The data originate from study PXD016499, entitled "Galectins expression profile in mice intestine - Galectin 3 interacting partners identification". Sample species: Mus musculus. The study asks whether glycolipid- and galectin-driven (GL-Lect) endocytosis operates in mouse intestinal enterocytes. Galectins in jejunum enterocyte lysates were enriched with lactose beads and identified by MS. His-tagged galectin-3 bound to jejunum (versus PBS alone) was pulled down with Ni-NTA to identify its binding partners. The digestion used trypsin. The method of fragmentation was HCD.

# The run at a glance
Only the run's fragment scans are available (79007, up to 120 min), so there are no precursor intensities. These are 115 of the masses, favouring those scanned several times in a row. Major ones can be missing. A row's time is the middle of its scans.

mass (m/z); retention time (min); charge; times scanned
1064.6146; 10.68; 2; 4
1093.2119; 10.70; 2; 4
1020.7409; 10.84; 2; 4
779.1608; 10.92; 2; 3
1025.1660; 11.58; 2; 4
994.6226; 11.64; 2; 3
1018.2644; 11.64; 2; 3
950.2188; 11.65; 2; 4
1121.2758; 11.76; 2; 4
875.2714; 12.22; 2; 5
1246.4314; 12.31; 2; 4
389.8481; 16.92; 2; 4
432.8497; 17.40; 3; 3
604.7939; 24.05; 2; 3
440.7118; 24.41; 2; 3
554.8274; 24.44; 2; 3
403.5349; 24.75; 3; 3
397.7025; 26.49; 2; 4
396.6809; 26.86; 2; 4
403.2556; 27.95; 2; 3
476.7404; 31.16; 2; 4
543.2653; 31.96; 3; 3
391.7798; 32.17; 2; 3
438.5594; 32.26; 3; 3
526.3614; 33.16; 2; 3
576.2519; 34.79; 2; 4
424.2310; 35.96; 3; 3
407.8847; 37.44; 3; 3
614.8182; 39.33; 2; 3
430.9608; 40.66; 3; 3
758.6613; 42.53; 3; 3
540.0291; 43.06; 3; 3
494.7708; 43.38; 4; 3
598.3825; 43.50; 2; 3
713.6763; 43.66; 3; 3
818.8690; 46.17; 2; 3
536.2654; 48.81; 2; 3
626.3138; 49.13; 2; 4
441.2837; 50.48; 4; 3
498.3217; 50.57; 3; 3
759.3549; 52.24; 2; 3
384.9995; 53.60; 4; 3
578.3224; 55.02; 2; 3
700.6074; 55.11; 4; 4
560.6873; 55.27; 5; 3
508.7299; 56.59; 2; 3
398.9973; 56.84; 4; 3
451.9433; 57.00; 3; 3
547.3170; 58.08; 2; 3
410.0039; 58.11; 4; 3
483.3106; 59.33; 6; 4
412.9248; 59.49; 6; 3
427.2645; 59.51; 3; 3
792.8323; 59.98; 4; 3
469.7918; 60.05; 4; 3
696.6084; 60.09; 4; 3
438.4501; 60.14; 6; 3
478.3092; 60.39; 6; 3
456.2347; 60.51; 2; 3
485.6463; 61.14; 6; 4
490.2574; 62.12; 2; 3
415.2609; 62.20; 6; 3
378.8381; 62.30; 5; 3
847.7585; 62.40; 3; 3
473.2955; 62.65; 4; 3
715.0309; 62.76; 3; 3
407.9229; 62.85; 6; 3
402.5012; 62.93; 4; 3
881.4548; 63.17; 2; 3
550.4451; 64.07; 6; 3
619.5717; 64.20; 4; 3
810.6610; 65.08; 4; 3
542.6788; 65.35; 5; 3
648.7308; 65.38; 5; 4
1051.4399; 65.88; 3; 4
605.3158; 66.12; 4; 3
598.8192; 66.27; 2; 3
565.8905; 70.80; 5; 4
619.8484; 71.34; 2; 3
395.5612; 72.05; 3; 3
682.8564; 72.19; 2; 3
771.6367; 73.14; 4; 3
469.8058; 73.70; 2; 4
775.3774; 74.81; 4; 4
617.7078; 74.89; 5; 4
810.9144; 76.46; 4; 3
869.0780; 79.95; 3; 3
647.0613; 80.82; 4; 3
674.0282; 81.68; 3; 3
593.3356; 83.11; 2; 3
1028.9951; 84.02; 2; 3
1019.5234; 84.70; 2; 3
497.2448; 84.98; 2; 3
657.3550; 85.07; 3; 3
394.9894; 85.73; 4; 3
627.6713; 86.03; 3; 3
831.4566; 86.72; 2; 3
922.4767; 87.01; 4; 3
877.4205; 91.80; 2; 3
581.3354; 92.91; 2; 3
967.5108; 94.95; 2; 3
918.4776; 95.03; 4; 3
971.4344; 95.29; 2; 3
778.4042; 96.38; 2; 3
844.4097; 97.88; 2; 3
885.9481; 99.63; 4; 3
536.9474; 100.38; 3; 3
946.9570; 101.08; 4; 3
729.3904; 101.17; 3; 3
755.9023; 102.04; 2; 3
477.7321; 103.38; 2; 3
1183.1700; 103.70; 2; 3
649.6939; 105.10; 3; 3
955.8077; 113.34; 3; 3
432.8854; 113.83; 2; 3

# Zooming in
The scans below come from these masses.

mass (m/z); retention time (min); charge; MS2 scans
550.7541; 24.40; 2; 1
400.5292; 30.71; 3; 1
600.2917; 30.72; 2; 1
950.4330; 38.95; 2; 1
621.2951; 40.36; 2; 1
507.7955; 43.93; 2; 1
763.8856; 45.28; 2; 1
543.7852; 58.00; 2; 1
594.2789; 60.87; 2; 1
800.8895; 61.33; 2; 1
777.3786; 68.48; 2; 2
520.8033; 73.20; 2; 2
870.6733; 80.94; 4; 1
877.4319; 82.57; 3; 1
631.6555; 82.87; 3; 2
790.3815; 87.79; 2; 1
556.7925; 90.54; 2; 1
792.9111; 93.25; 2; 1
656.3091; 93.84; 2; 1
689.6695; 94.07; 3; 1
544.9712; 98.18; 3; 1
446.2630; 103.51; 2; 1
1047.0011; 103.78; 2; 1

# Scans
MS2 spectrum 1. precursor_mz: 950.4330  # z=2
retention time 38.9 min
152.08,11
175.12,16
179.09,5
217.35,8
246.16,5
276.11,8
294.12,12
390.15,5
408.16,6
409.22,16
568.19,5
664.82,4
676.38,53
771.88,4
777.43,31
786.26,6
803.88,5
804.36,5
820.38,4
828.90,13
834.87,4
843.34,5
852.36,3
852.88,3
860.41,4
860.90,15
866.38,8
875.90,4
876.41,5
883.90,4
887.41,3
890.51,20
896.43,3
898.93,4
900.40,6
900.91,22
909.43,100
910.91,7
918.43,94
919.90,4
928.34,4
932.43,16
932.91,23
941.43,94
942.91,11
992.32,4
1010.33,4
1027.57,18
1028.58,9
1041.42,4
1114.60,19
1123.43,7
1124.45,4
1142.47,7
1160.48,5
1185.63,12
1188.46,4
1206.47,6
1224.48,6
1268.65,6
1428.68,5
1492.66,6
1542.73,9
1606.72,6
Candidate sequences:
  [+42.0106]-HNNC[+57.0215]M[+15.9949]ASHLTPAVYAR (confidence 0.90)
Fragment ions:
y1 175.12
y2 246.16
y3 409.22
y6 676.38
y7 777.43
y8 890.51
y9 1027.57
y10 1114.60
y11 1185.63
y14++ 803.88
y15++ 860.90
b2 294.12
b3 408.16
b4 568.19
b6 786.26
b9 1123.43
b10 1224.48
y14-CH4SO++ 771.88
y15-CH4SO++ 828.90
b2-H2O 276.11
b3-H2O 390.15
b10-CH4SO 1160.48
b10-H2O 1206.47
a1 152.08
precursor-CH4SO++ 918.43
precursor-H2O++ 941.43

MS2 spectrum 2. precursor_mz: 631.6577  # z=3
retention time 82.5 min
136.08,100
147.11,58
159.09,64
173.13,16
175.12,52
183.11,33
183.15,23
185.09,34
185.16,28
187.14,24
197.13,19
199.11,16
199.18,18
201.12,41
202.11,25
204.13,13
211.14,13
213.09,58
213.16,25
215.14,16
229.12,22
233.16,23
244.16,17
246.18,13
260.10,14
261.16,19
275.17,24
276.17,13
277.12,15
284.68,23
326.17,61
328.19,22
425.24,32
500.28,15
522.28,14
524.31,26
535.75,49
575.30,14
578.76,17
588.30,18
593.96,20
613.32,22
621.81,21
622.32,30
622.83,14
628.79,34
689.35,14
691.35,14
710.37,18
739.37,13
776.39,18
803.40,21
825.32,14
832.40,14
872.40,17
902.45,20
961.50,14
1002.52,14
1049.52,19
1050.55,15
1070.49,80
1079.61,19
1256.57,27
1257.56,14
Candidate sequences:
  IPDIVVWPTC[+57.0215]HDDVVK (confidence 0.99)
Fragment ions:
y1 147.11
y2 246.18
y3++ 173.13
y5 575.30
y9 1070.49
y9++ 535.75
y10 1256.57
y10++ 628.79
y15+++ 593.96
b2 211.14
b3 326.17
a2 183.15
int DIV 328.19
int PDIV 425.24
imm. W 159.09

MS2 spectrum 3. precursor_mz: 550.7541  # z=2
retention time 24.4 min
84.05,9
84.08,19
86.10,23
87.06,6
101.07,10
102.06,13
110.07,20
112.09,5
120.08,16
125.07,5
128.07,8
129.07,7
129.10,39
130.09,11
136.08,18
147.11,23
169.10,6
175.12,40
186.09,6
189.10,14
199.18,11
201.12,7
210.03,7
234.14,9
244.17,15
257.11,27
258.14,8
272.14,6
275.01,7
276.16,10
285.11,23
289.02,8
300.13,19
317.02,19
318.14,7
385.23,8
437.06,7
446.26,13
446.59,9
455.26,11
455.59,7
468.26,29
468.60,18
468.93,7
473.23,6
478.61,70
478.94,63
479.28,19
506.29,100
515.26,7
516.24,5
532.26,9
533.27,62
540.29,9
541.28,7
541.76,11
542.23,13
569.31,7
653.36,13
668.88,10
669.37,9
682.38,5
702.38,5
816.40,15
Candidate sequences:
  [+26.0157]-EEFEHQQK (confidence 0.50)
Fragment ions:
y1 147.11
y4 540.29
y6 816.40
b2 285.11
y1-H2O 129.10
y1-NH3 130.09
y2-NH3 258.14
a1 128.07
a2 257.11
imm. E-H2O 84.05
imm. K-NH3 84.08
imm. Q 101.07
imm. E 102.06
imm. H 110.07
imm. F 120.08

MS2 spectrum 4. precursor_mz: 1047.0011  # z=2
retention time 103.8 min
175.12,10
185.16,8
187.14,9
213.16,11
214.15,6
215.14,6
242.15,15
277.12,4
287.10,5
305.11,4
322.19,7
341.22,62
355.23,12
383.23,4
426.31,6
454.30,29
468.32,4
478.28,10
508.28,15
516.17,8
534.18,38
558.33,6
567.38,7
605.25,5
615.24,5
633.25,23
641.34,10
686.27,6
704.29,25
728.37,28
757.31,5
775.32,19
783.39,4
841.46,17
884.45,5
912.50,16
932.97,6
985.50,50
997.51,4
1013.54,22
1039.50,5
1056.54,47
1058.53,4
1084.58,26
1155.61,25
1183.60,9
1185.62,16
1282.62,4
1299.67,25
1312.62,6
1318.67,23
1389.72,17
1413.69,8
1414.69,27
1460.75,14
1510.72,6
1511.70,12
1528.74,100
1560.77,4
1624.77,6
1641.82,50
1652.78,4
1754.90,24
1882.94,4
Candidate sequences:
  [+42.0106]-DFGGDVAAYVAPTNDLNGVR (confidence 0.65)
Fragment ions:
y1 175.12
y5 558.33
y9 985.50
y10 1056.54
y11 1155.61
y12 1318.67
y13 1389.72
y14 1460.75
b2 305.11
b5 534.18
b6 633.25
b7 704.29
b8 775.32
b2-H2O 287.10
b5-H2O 516.17
b6-H2O 615.24
b7-H2O 686.27
b8-H2O 757.31
a2 277.12
a6 605.25
int VAA 242.15

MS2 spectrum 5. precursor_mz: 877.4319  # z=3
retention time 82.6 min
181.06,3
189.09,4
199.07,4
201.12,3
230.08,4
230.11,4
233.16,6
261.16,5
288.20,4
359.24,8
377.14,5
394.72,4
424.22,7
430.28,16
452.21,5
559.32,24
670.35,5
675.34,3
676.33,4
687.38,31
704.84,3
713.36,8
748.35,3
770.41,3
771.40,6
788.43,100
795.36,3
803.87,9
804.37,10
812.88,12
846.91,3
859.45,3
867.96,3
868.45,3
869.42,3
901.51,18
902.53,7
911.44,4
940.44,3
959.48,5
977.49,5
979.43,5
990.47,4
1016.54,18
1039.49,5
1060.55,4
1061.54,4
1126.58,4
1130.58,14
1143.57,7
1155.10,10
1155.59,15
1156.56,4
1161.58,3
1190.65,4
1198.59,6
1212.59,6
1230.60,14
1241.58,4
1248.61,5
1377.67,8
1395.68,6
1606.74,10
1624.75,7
Candidate sequences:
  ESGPVLDM[+57.0215]PVPSSFNDITQEAALR (confidence 0.25)
  ESGPVLD[+57.0215]MPVPSSFNDITQEAALR (confidence 0.15)
Fragment ions (top candidate):
y2 288.20
y3 359.24
y4 430.28
y5 559.32
y6 687.38
y7 788.43
y7++ 394.72
y8 901.51
y9 1016.54
y10 1130.58
y6-NH3 670.35
y7-H2O 770.41
y7-NH3 771.40
y22-H2O++ 1198.59
b2-H2O 199.07
b5-H2O 452.21
a2 189.09
int ND 230.08
int TQ 230.11
int FND 377.14

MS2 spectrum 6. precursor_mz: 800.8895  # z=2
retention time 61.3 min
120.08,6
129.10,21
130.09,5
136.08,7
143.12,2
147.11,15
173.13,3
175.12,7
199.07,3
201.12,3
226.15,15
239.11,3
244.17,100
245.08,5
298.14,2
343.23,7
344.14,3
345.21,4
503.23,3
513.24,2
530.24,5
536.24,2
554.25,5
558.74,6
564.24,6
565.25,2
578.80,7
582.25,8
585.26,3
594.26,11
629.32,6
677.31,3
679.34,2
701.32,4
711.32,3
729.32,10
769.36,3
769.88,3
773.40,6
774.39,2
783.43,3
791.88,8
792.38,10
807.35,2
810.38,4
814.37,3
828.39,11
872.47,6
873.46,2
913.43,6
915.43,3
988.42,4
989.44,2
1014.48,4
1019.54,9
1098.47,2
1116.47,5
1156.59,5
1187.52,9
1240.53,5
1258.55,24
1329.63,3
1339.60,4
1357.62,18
Candidate sequences:
  EDVTHFVC[+57.0215]QAAVPK (confidence 0.99)
Fragment ions:
y1 147.11
y2 244.17
y3 343.23
y7 773.40
y8 872.47
y9 1019.54
y10 1156.59
y10++ 578.80
y11++ 629.32
b2 245.08
b3 344.14
b5 582.25
b6 729.32
b7 828.39
b8 988.42
b9 1116.47
b9++ 558.74
b10 1187.52
b10++ 594.26
b11 1258.55
b12 1357.62
y1-H2O 129.10
y1-NH3 130.09
y2-H2O 226.15
b5-H2O 564.24
b6-H2O 711.32
b7-H2O 810.38
b9-H2O 1098.47
b10-H2O++ 585.26
b11-H2O 1240.53
b12-H2O 1339.60
a5 554.25
a6 701.32
precursor-H2O++ 791.88
precursor-NH3++ 792.38
int VT-CO 173.13
int VT 201.12
int TH 239.11
imm. F 120.08

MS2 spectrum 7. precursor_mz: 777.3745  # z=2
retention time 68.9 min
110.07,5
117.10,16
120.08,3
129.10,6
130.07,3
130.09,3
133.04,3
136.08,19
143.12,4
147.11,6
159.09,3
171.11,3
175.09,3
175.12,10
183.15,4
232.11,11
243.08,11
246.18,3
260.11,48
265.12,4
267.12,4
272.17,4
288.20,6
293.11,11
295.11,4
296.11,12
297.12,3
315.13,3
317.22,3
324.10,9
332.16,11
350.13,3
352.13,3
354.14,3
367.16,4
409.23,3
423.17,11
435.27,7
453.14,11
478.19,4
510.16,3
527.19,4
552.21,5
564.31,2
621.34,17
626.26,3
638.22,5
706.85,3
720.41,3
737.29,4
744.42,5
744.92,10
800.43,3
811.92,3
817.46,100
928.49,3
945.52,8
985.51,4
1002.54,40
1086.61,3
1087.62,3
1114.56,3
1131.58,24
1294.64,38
Candidate sequences:
  VC[+57.0215]YEGQPVGEFIR (confidence 0.99)
Fragment ions:
y1 175.12
y2 288.20
y3 435.27
y4 564.31
y5 621.34
y6 720.41
y7 817.46
y7++ 409.23
y8 945.52
y9 1002.54
y10 1131.58
y11 1294.64
b2 260.11
b3 423.17
b4 552.21
b6 737.29
y7-NH3 800.43
y8-NH3 928.49
y9-NH3 985.51
y10-NH3 1114.56
a2 232.11
int YE-CO 265.12
int YE 293.11
int C[+57.0215]Y-CO 296.11
int EGQ-H2O 297.12
int EGQ 315.13
int C[+57.0215]Y 324.10
int YEG 350.13
int C[+57.0215]YE 453.14
int YEGQ 478.19
int C[+57.0215]YEG 510.16
imm. F 120.08
imm. C(cam) 133.04
imm. Y 136.08

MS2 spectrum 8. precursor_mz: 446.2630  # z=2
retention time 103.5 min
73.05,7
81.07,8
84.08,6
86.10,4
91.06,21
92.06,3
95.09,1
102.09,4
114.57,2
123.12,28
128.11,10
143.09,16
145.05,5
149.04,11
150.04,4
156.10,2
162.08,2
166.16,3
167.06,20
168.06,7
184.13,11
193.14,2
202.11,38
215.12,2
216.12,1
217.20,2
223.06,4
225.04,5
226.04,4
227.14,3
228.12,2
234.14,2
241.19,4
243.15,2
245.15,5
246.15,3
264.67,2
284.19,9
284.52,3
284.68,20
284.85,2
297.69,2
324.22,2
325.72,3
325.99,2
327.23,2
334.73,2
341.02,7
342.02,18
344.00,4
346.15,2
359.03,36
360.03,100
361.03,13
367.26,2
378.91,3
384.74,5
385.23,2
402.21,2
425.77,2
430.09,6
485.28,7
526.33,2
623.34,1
Candidate sequences: unidentified

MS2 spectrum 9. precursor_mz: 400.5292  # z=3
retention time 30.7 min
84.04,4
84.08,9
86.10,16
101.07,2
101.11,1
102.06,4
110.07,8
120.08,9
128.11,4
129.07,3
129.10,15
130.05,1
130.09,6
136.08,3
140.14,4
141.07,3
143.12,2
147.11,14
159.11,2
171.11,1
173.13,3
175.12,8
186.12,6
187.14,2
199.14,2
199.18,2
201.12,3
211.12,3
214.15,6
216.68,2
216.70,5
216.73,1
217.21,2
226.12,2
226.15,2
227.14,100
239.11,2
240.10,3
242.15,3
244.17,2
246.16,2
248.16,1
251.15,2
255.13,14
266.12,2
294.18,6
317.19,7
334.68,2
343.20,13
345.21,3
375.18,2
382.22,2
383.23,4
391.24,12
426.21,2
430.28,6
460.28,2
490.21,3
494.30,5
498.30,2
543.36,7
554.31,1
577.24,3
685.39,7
Candidate sequences:
  ARM[+15.9949]DSESLFK (confidence 0.99)
Fragment ions:
y1 147.11
y2 294.18
y4 494.30
b3 375.18
b4 490.21
b5 577.24
y1-H2O 129.10
y1-NH3 130.09
b2-NH3 211.12
b4-CH4SO 426.21
imm. E-H2O 84.04
imm. K-NH3 84.08
imm. L/I 86.10
imm. K 101.11
imm. E 102.06
imm. F 120.08

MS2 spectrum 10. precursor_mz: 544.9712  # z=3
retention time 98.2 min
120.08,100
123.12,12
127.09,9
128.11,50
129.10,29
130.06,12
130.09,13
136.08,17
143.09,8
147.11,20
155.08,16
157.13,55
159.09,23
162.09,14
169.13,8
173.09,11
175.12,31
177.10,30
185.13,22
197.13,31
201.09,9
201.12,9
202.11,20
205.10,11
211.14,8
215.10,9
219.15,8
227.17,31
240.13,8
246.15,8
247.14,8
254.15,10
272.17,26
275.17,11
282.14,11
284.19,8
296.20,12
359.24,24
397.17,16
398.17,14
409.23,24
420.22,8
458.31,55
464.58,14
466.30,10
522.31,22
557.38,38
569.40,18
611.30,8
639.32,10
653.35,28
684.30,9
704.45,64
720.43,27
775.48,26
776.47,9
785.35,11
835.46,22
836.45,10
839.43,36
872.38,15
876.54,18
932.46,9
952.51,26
Candidate sequences:
  EAVDLTQTAFVVIAR (confidence 0.99)
Fragment ions:
y1 175.12
y2 246.15
y3 359.24
y4 458.31
y5 557.38
y6 704.45
y7 775.48
y8 876.54
b2 201.09
b3-H2O 282.14
b4-H2O 397.17
b6-H2O 611.30
a2 173.09
imm. F 120.08

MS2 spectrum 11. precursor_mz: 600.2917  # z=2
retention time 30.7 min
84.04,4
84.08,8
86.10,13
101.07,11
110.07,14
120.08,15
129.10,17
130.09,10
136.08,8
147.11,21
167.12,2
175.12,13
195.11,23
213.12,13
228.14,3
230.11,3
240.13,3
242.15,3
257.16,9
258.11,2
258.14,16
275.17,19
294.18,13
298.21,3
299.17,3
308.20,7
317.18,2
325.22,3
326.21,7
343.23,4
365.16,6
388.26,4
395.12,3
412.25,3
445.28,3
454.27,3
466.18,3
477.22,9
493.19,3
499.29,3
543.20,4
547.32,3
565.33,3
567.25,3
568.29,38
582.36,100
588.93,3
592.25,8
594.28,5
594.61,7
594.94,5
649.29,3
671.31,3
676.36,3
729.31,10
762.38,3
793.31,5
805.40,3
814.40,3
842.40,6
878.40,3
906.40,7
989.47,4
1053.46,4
Candidate sequences:
  ARM[+15.9949]DSESLFK (confidence 0.90)
Fragment ions:
y1 147.11
y2 294.18
b7 793.31
b8 906.40
b9 1053.46
y1-H2O 129.10
y1-NH3 130.09
b7-CH4SO 729.31
b9-CH4SO 989.47
a8 878.40
precursor-CH4SO++ 568.29
imm. E-H2O 84.04
imm. K-NH3 84.08
imm. L/I 86.10
imm. F 120.08

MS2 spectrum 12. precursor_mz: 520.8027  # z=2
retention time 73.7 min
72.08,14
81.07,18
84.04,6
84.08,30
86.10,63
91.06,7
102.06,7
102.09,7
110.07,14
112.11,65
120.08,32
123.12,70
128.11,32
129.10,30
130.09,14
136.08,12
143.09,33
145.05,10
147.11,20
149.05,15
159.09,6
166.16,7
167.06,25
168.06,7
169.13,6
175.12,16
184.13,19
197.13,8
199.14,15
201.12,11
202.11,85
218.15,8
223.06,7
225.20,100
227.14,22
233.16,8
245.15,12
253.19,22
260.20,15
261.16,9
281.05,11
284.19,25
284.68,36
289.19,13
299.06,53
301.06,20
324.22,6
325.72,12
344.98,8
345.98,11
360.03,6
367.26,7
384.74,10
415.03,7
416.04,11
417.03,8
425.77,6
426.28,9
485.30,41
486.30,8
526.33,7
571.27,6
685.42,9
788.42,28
Candidate sequences:
  [+26.0157]-LLSTDPVAAK (confidence 0.75)
Fragment ions:
y1 147.11
y2 218.15
y3 289.19
y8 788.42
b2 253.19
y1-H2O 129.10
y1-NH3 130.09
y2-NH3 201.12
a1 112.11
a2 225.20
imm. V 72.08
imm. K-NH3 84.08
imm. L/I 86.10

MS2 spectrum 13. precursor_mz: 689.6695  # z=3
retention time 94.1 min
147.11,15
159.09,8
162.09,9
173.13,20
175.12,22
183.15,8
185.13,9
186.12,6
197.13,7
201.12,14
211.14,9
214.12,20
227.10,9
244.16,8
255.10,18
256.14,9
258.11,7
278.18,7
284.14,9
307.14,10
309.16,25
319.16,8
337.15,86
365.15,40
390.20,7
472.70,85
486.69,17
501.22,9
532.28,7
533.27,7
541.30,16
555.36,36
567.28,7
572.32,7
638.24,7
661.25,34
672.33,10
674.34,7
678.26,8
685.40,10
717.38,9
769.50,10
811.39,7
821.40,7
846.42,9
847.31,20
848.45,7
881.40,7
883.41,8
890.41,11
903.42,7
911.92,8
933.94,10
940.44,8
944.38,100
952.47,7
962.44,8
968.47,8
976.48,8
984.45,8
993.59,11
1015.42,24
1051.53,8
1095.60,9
Candidate sequences:
  VTTTESVTDYYTLPIGIR, carrying a calcium ion in place of two protons (+37.947 Da) at an undetermined site (confidence 0.40)
Fragment ions:
y1 175.12
y5 555.36
y5++ 278.18
y7 769.50
y9 1095.60
y15++ 883.41
y16++ 933.94
y17++ 984.45
b2 201.12
a2 173.13

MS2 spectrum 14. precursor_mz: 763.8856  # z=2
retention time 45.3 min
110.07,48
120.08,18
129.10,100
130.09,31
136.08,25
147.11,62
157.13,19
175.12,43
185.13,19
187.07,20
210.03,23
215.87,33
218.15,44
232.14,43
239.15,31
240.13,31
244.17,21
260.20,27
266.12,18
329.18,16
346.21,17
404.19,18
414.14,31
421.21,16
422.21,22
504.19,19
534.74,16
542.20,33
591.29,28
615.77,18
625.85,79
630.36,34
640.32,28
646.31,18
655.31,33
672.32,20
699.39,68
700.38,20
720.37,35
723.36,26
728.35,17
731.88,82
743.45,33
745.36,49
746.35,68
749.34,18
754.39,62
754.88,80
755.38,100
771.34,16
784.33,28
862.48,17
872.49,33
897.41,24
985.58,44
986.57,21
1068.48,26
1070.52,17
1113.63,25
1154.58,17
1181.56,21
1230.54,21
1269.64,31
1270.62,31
Candidate sequences:
  M[+15.9949]EHQLELGNLQAK (confidence 0.99)
Fragment ions:
y1 147.11
y2 218.15
y3 346.21
y6 630.36
y7 743.45
y8 872.49
y9 985.58
y10 1113.63
y11++ 625.85
b3 414.14
b4 542.20
b6 784.33
b7 897.41
b9 1068.48
b9++ 534.74
b10 1181.56
b10++ 591.29
b11++ 655.31
y1-H2O 129.10
y1-NH3 130.09
y3-NH3 329.18
b11-H2O++ 646.31
precursor-CH4SO++ 731.88
precursor-H2O++ 754.88
precursor-NH3++ 755.38
int HQ 266.12
imm. H 110.07

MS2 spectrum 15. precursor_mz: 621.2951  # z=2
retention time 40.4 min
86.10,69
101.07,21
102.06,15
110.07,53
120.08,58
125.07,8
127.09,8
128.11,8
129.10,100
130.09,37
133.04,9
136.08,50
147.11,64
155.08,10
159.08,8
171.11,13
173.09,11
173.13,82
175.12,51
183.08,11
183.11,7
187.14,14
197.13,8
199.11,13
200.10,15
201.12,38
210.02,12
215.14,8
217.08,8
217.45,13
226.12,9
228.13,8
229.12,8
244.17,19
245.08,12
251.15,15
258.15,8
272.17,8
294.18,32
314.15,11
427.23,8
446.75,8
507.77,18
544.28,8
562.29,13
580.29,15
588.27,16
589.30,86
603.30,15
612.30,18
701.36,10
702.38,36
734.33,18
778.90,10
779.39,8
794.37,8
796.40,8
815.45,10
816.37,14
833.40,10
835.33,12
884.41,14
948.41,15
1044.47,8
Candidate sequences: unassigned

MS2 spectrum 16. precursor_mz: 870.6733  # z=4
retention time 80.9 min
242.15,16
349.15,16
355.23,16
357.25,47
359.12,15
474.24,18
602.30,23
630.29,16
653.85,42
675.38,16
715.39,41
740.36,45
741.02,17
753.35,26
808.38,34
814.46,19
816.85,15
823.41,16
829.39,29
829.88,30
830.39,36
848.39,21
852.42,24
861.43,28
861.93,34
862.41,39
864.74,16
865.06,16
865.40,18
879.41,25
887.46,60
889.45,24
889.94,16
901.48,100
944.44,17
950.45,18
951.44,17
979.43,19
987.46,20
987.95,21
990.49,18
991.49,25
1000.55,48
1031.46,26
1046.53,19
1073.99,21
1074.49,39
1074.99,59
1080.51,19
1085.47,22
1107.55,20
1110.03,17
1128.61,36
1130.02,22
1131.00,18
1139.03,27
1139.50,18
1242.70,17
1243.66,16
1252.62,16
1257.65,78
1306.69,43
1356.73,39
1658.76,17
Candidate sequences:
  GQYQGLSQDPNSLSNLDQDLPNNM[+15.9949]IHQVPIK (confidence 0.40)
Fragment ions:
y3 357.25
y11 1306.69
y11++ 653.85
y15++ 889.45
y18++ 1046.53
b3 349.15
b8 862.41
b10 1074.49
y11-CH4SO 1242.70
b6-NH3 630.29
b30-NH3++ 1658.76

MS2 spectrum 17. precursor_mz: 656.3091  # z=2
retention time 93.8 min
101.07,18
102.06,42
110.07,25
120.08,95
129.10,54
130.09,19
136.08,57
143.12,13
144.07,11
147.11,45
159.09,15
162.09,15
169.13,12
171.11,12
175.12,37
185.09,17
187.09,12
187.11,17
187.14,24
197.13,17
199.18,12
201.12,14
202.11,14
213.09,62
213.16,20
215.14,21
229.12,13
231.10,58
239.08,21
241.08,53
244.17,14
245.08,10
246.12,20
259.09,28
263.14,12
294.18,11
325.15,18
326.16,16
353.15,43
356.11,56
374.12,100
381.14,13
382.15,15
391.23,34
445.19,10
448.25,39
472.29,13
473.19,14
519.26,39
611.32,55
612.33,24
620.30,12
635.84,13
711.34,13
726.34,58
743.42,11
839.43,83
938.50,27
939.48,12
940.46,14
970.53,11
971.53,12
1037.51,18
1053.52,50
Candidate sequences:
  [+42.0106]-SEDVLDYGPFK (confidence 0.80)
Fragment ions:
y1 147.11
y2 294.18
y3 391.23
y4 448.25
y5 611.32
y6 726.34
y7 839.43
y8 938.50
y9 1053.52
b2 259.09
b3 374.12
b4 473.19
y1-H2O 129.10
y1-NH3 130.09
b2-H2O 241.08
b3-H2O 356.11
a1 102.06
a2 231.10
a4 445.19
int LD-CO 201.12
int VL 213.16
int LD 229.12
int ED 245.08
imm. F 120.08
imm. Y 136.08

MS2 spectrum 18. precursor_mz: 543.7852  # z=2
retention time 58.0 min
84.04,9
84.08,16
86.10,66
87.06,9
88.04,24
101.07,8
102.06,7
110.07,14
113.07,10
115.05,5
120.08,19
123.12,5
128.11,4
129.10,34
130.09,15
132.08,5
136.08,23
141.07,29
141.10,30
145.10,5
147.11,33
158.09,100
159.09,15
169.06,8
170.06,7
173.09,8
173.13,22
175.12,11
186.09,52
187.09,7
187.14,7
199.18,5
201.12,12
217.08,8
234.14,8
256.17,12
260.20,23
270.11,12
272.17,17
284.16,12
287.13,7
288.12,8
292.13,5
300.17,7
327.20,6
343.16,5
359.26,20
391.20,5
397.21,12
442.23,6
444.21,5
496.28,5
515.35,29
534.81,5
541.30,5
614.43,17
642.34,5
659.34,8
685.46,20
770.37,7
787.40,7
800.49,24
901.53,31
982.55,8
Candidate sequences:
  IWQYVYSK (confidence 0.99)
Fragment ions:
y1 147.11
y2 234.14
y3 397.21
y4 496.28
y5 659.34
y6 787.40
b2 300.17
y1-H2O 129.10
y1-NH3 130.09
y6-NH3 770.37
a2 272.17
int QYV 391.20
imm. Q-NH3 84.04
imm. K-NH3 84.08
imm. L/I 86.10
imm. Q 101.07
imm. Y 136.08
imm. W 159.09

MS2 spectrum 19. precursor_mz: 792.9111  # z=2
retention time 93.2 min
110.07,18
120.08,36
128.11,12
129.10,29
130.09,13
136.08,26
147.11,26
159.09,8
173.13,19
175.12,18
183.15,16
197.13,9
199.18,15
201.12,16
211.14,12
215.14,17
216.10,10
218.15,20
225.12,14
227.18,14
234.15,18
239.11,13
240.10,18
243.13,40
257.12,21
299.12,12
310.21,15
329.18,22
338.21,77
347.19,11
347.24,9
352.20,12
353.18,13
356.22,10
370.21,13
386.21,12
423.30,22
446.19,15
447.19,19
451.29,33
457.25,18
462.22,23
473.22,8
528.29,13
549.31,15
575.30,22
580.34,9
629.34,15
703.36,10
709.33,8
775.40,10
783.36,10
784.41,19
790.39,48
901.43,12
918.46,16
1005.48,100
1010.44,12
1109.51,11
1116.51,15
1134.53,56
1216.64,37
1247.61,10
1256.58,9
Candidate sequences:
  [-17.0265]-QLLLESQSQLDEAK (confidence 0.99)
Fragment ions:
y1 147.11
y2 218.15
y3 347.19
y4 462.22
y5 575.30
y6 703.36
y7 790.39
y8 918.46
y9 1005.48
y10 1134.53
y11 1247.61
b2 225.12
b3 338.21
b4 451.29
b5 580.34
y1-H2O 129.10
y1-NH3 130.09
y2-NH3 201.12
y3-H2O 329.18
y8-NH3 901.43
y10-H2O 1116.51
a2 197.13
a3 310.21
a4 423.30
int LL-CO 199.18
int LE-CO 215.14
int SQ 216.10
int LL 227.18
int LE 243.13
int LLE 356.22
Likely interfering peptide: SIQFVDWC[+57.0215]PTGFK [z=2] - y5 549.31, y6 709.33, y8 1010.44, y9 1109.51, y10 1256.58

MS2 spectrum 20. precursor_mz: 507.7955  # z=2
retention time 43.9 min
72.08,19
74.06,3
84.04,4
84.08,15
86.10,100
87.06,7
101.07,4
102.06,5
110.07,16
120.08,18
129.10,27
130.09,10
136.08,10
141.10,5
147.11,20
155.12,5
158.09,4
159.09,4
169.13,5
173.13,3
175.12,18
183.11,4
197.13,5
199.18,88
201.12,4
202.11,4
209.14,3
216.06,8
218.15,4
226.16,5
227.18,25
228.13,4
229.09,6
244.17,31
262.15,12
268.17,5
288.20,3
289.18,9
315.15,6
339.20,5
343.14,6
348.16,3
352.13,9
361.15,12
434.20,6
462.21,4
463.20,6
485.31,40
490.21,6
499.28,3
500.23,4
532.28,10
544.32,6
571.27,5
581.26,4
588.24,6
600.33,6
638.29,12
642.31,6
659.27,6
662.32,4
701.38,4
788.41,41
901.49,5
Candidate sequences:
  LLSTDPVAAK (confidence 0.99)
Fragment ions:
y1 147.11
y2 218.15
y3 289.18
y5 485.31
y6 600.33
y7 701.38
y8 788.41
y9 901.49
b2 227.18
y1-H2O 129.10
y1-NH3 130.09
y2-NH3 201.12
a2 199.18
precursor-NH3++ 499.28
int PV-CO 169.13
int PV 197.13
int PVA 268.17
int PVAA 339.20
imm. V 72.08
imm. T 74.06
imm. K-NH3 84.08
imm. L/I 86.10

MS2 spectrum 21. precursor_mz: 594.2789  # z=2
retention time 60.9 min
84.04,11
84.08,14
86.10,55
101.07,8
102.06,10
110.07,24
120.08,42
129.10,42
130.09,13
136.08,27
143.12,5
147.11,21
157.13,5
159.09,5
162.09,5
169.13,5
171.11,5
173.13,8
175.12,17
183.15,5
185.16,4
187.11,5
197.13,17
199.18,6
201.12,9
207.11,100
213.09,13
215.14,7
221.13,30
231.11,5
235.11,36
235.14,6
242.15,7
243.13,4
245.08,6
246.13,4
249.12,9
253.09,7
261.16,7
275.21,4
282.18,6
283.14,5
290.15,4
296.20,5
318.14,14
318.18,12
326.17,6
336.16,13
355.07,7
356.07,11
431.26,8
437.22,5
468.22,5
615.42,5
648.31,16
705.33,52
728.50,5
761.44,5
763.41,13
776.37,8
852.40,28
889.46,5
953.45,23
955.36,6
Candidate sequences:
  SFTFGGC[+57.0215]LGNK (confidence 0.99)
Fragment ions:
y1 147.11
y2 261.16
y3 318.18
y4 431.26
y6 648.31
y7 705.33
y8 852.40
y9 953.45
b2 235.11
b3 336.16
y1-H2O 129.10
y1-NH3 130.09
y9-H2O++ 468.22
b3-H2O 318.14
a2 207.11
int LG-CO 143.12
int LG 171.11
int FT-CO 221.13
int FT-H2O 231.11
int FT 249.12
imm. K-NH3 84.08
imm. L/I 86.10
imm. F 120.08

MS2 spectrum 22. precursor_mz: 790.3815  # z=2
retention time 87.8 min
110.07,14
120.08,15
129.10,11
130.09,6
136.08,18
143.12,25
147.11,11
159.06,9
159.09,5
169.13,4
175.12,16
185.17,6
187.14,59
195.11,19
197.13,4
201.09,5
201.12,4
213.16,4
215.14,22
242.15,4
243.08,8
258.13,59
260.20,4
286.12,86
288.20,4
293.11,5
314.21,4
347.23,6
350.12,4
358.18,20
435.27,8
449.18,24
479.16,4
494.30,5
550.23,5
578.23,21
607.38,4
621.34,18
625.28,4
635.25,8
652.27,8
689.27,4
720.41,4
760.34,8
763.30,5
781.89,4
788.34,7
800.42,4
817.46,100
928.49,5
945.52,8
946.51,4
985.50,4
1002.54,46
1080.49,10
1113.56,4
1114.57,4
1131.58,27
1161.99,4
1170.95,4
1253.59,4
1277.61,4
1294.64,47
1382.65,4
Against scan 7, this peptide measures about 26.01 Da heavier. Recurring here: that scan's y2, y3, y5, y7, y8, y9, y10 and y11. Moved by the same mass: scan 7's b2 to 286.12, b3 to 449.18, b4 to 578.23.
Candidate sequences:
  [+26.0157]-VC[+57.0215]YEGQPVGEFIR (confidence 0.90)
Fragment ions:
y1 175.12
y2 288.20
y3 435.27
y5 621.34
y7 817.46
y8 945.52
y9 1002.54
y10 1131.58
y11 1294.64
b2 286.12
b3 449.18
b4 578.23
b5 635.25
y8-NH3 928.49
y9-NH3 985.50
y10-H2O 1113.56
y11-NH3 1277.61
a2 258.13
int PV-CO 169.13
int PV 197.13
int YE 293.11
imm. F 120.08
imm. Y 136.08
y10-H2O iso1 1114.57

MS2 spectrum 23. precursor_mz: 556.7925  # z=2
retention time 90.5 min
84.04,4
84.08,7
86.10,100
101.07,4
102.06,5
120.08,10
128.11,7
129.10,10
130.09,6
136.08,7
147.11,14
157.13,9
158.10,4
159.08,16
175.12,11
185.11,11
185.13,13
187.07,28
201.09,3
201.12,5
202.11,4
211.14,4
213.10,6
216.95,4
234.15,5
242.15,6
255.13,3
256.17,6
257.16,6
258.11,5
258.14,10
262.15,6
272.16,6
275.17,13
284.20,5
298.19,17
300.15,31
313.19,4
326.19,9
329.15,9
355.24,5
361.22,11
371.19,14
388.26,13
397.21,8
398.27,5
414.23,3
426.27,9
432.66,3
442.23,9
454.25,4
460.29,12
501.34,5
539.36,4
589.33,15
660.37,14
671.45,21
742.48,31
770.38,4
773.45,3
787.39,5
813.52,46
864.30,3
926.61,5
Against scan 18, the neutral mass is about 26.01 Da heavier. Recurring here: that scan's y1, y2, y3 and y6. Shifted by that mass: that scan's b2 to 326.19.
Candidate sequences:
  [+26.0157]-IWQYVYSK (confidence 0.65)
Fragment ions:
y1 147.11
y2 234.15
y3 397.21
y6 787.39
b2 326.19
b3 454.25
y1-H2O 129.10
y1-NH3 130.09
y6-NH3 770.38
a2 298.19
imm. Q-NH3 84.04
imm. K-NH3 84.08
imm. L/I 86.10
imm. Q 101.07
imm. Y 136.08

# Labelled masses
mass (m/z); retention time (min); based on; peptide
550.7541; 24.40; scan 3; [+26.0157]-EEFEHQQK (only a guess)
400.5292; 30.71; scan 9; ARM[+15.9949]DSESLFK
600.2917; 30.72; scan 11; ARM[+15.9949]DSESLFK
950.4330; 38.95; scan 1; [+42.0106]-HNNC[+57.0215]M[+15.9949]ASHLTPAVYAR
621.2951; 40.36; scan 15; unassigned
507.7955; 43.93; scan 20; LLSTDPVAAK
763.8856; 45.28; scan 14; M[+15.9949]EHQLELGNLQAK
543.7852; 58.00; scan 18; IWQYVYSK
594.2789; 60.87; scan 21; SFTFGGC[+57.0215]LGNK
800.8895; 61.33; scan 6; EDVTHFVC[+57.0215]QAAVPK
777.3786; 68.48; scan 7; VC[+57.0215]YEGQPVGEFIR
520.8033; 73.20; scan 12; [+26.0157]-LLSTDPVAAK (uncertain)
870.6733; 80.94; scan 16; GQYQGLSQDPNSLSNLDQDLPNNM[+15.9949]IHQVPIK (only a guess)
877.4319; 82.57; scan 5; ESGPVLDM[+57.0215]PVPSSFNDITQEAALR (only a guess)
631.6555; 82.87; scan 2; IPDIVVWPTC[+57.0215]HDDVVK
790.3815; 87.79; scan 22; [+26.0157]-VC[+57.0215]YEGQPVGEFIR
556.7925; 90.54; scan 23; [+26.0157]-IWQYVYSK (uncertain)
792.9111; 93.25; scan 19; [-17.0265]-QLLLESQSQLDEAK
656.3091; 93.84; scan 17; [+42.0106]-SEDVLDYGPFK (uncertain)
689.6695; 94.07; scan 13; VTTTESVTDYYTLPIGIR and a calcium ion in place of two protons (+37.947 Da), position not fixed by the fragments (only a guess)
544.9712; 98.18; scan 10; EAVDLTQTAFVVIAR
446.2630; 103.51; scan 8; unassigned
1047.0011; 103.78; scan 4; [+42.0106]-DFGGDVAAYVAPTNDLNGVR (uncertain)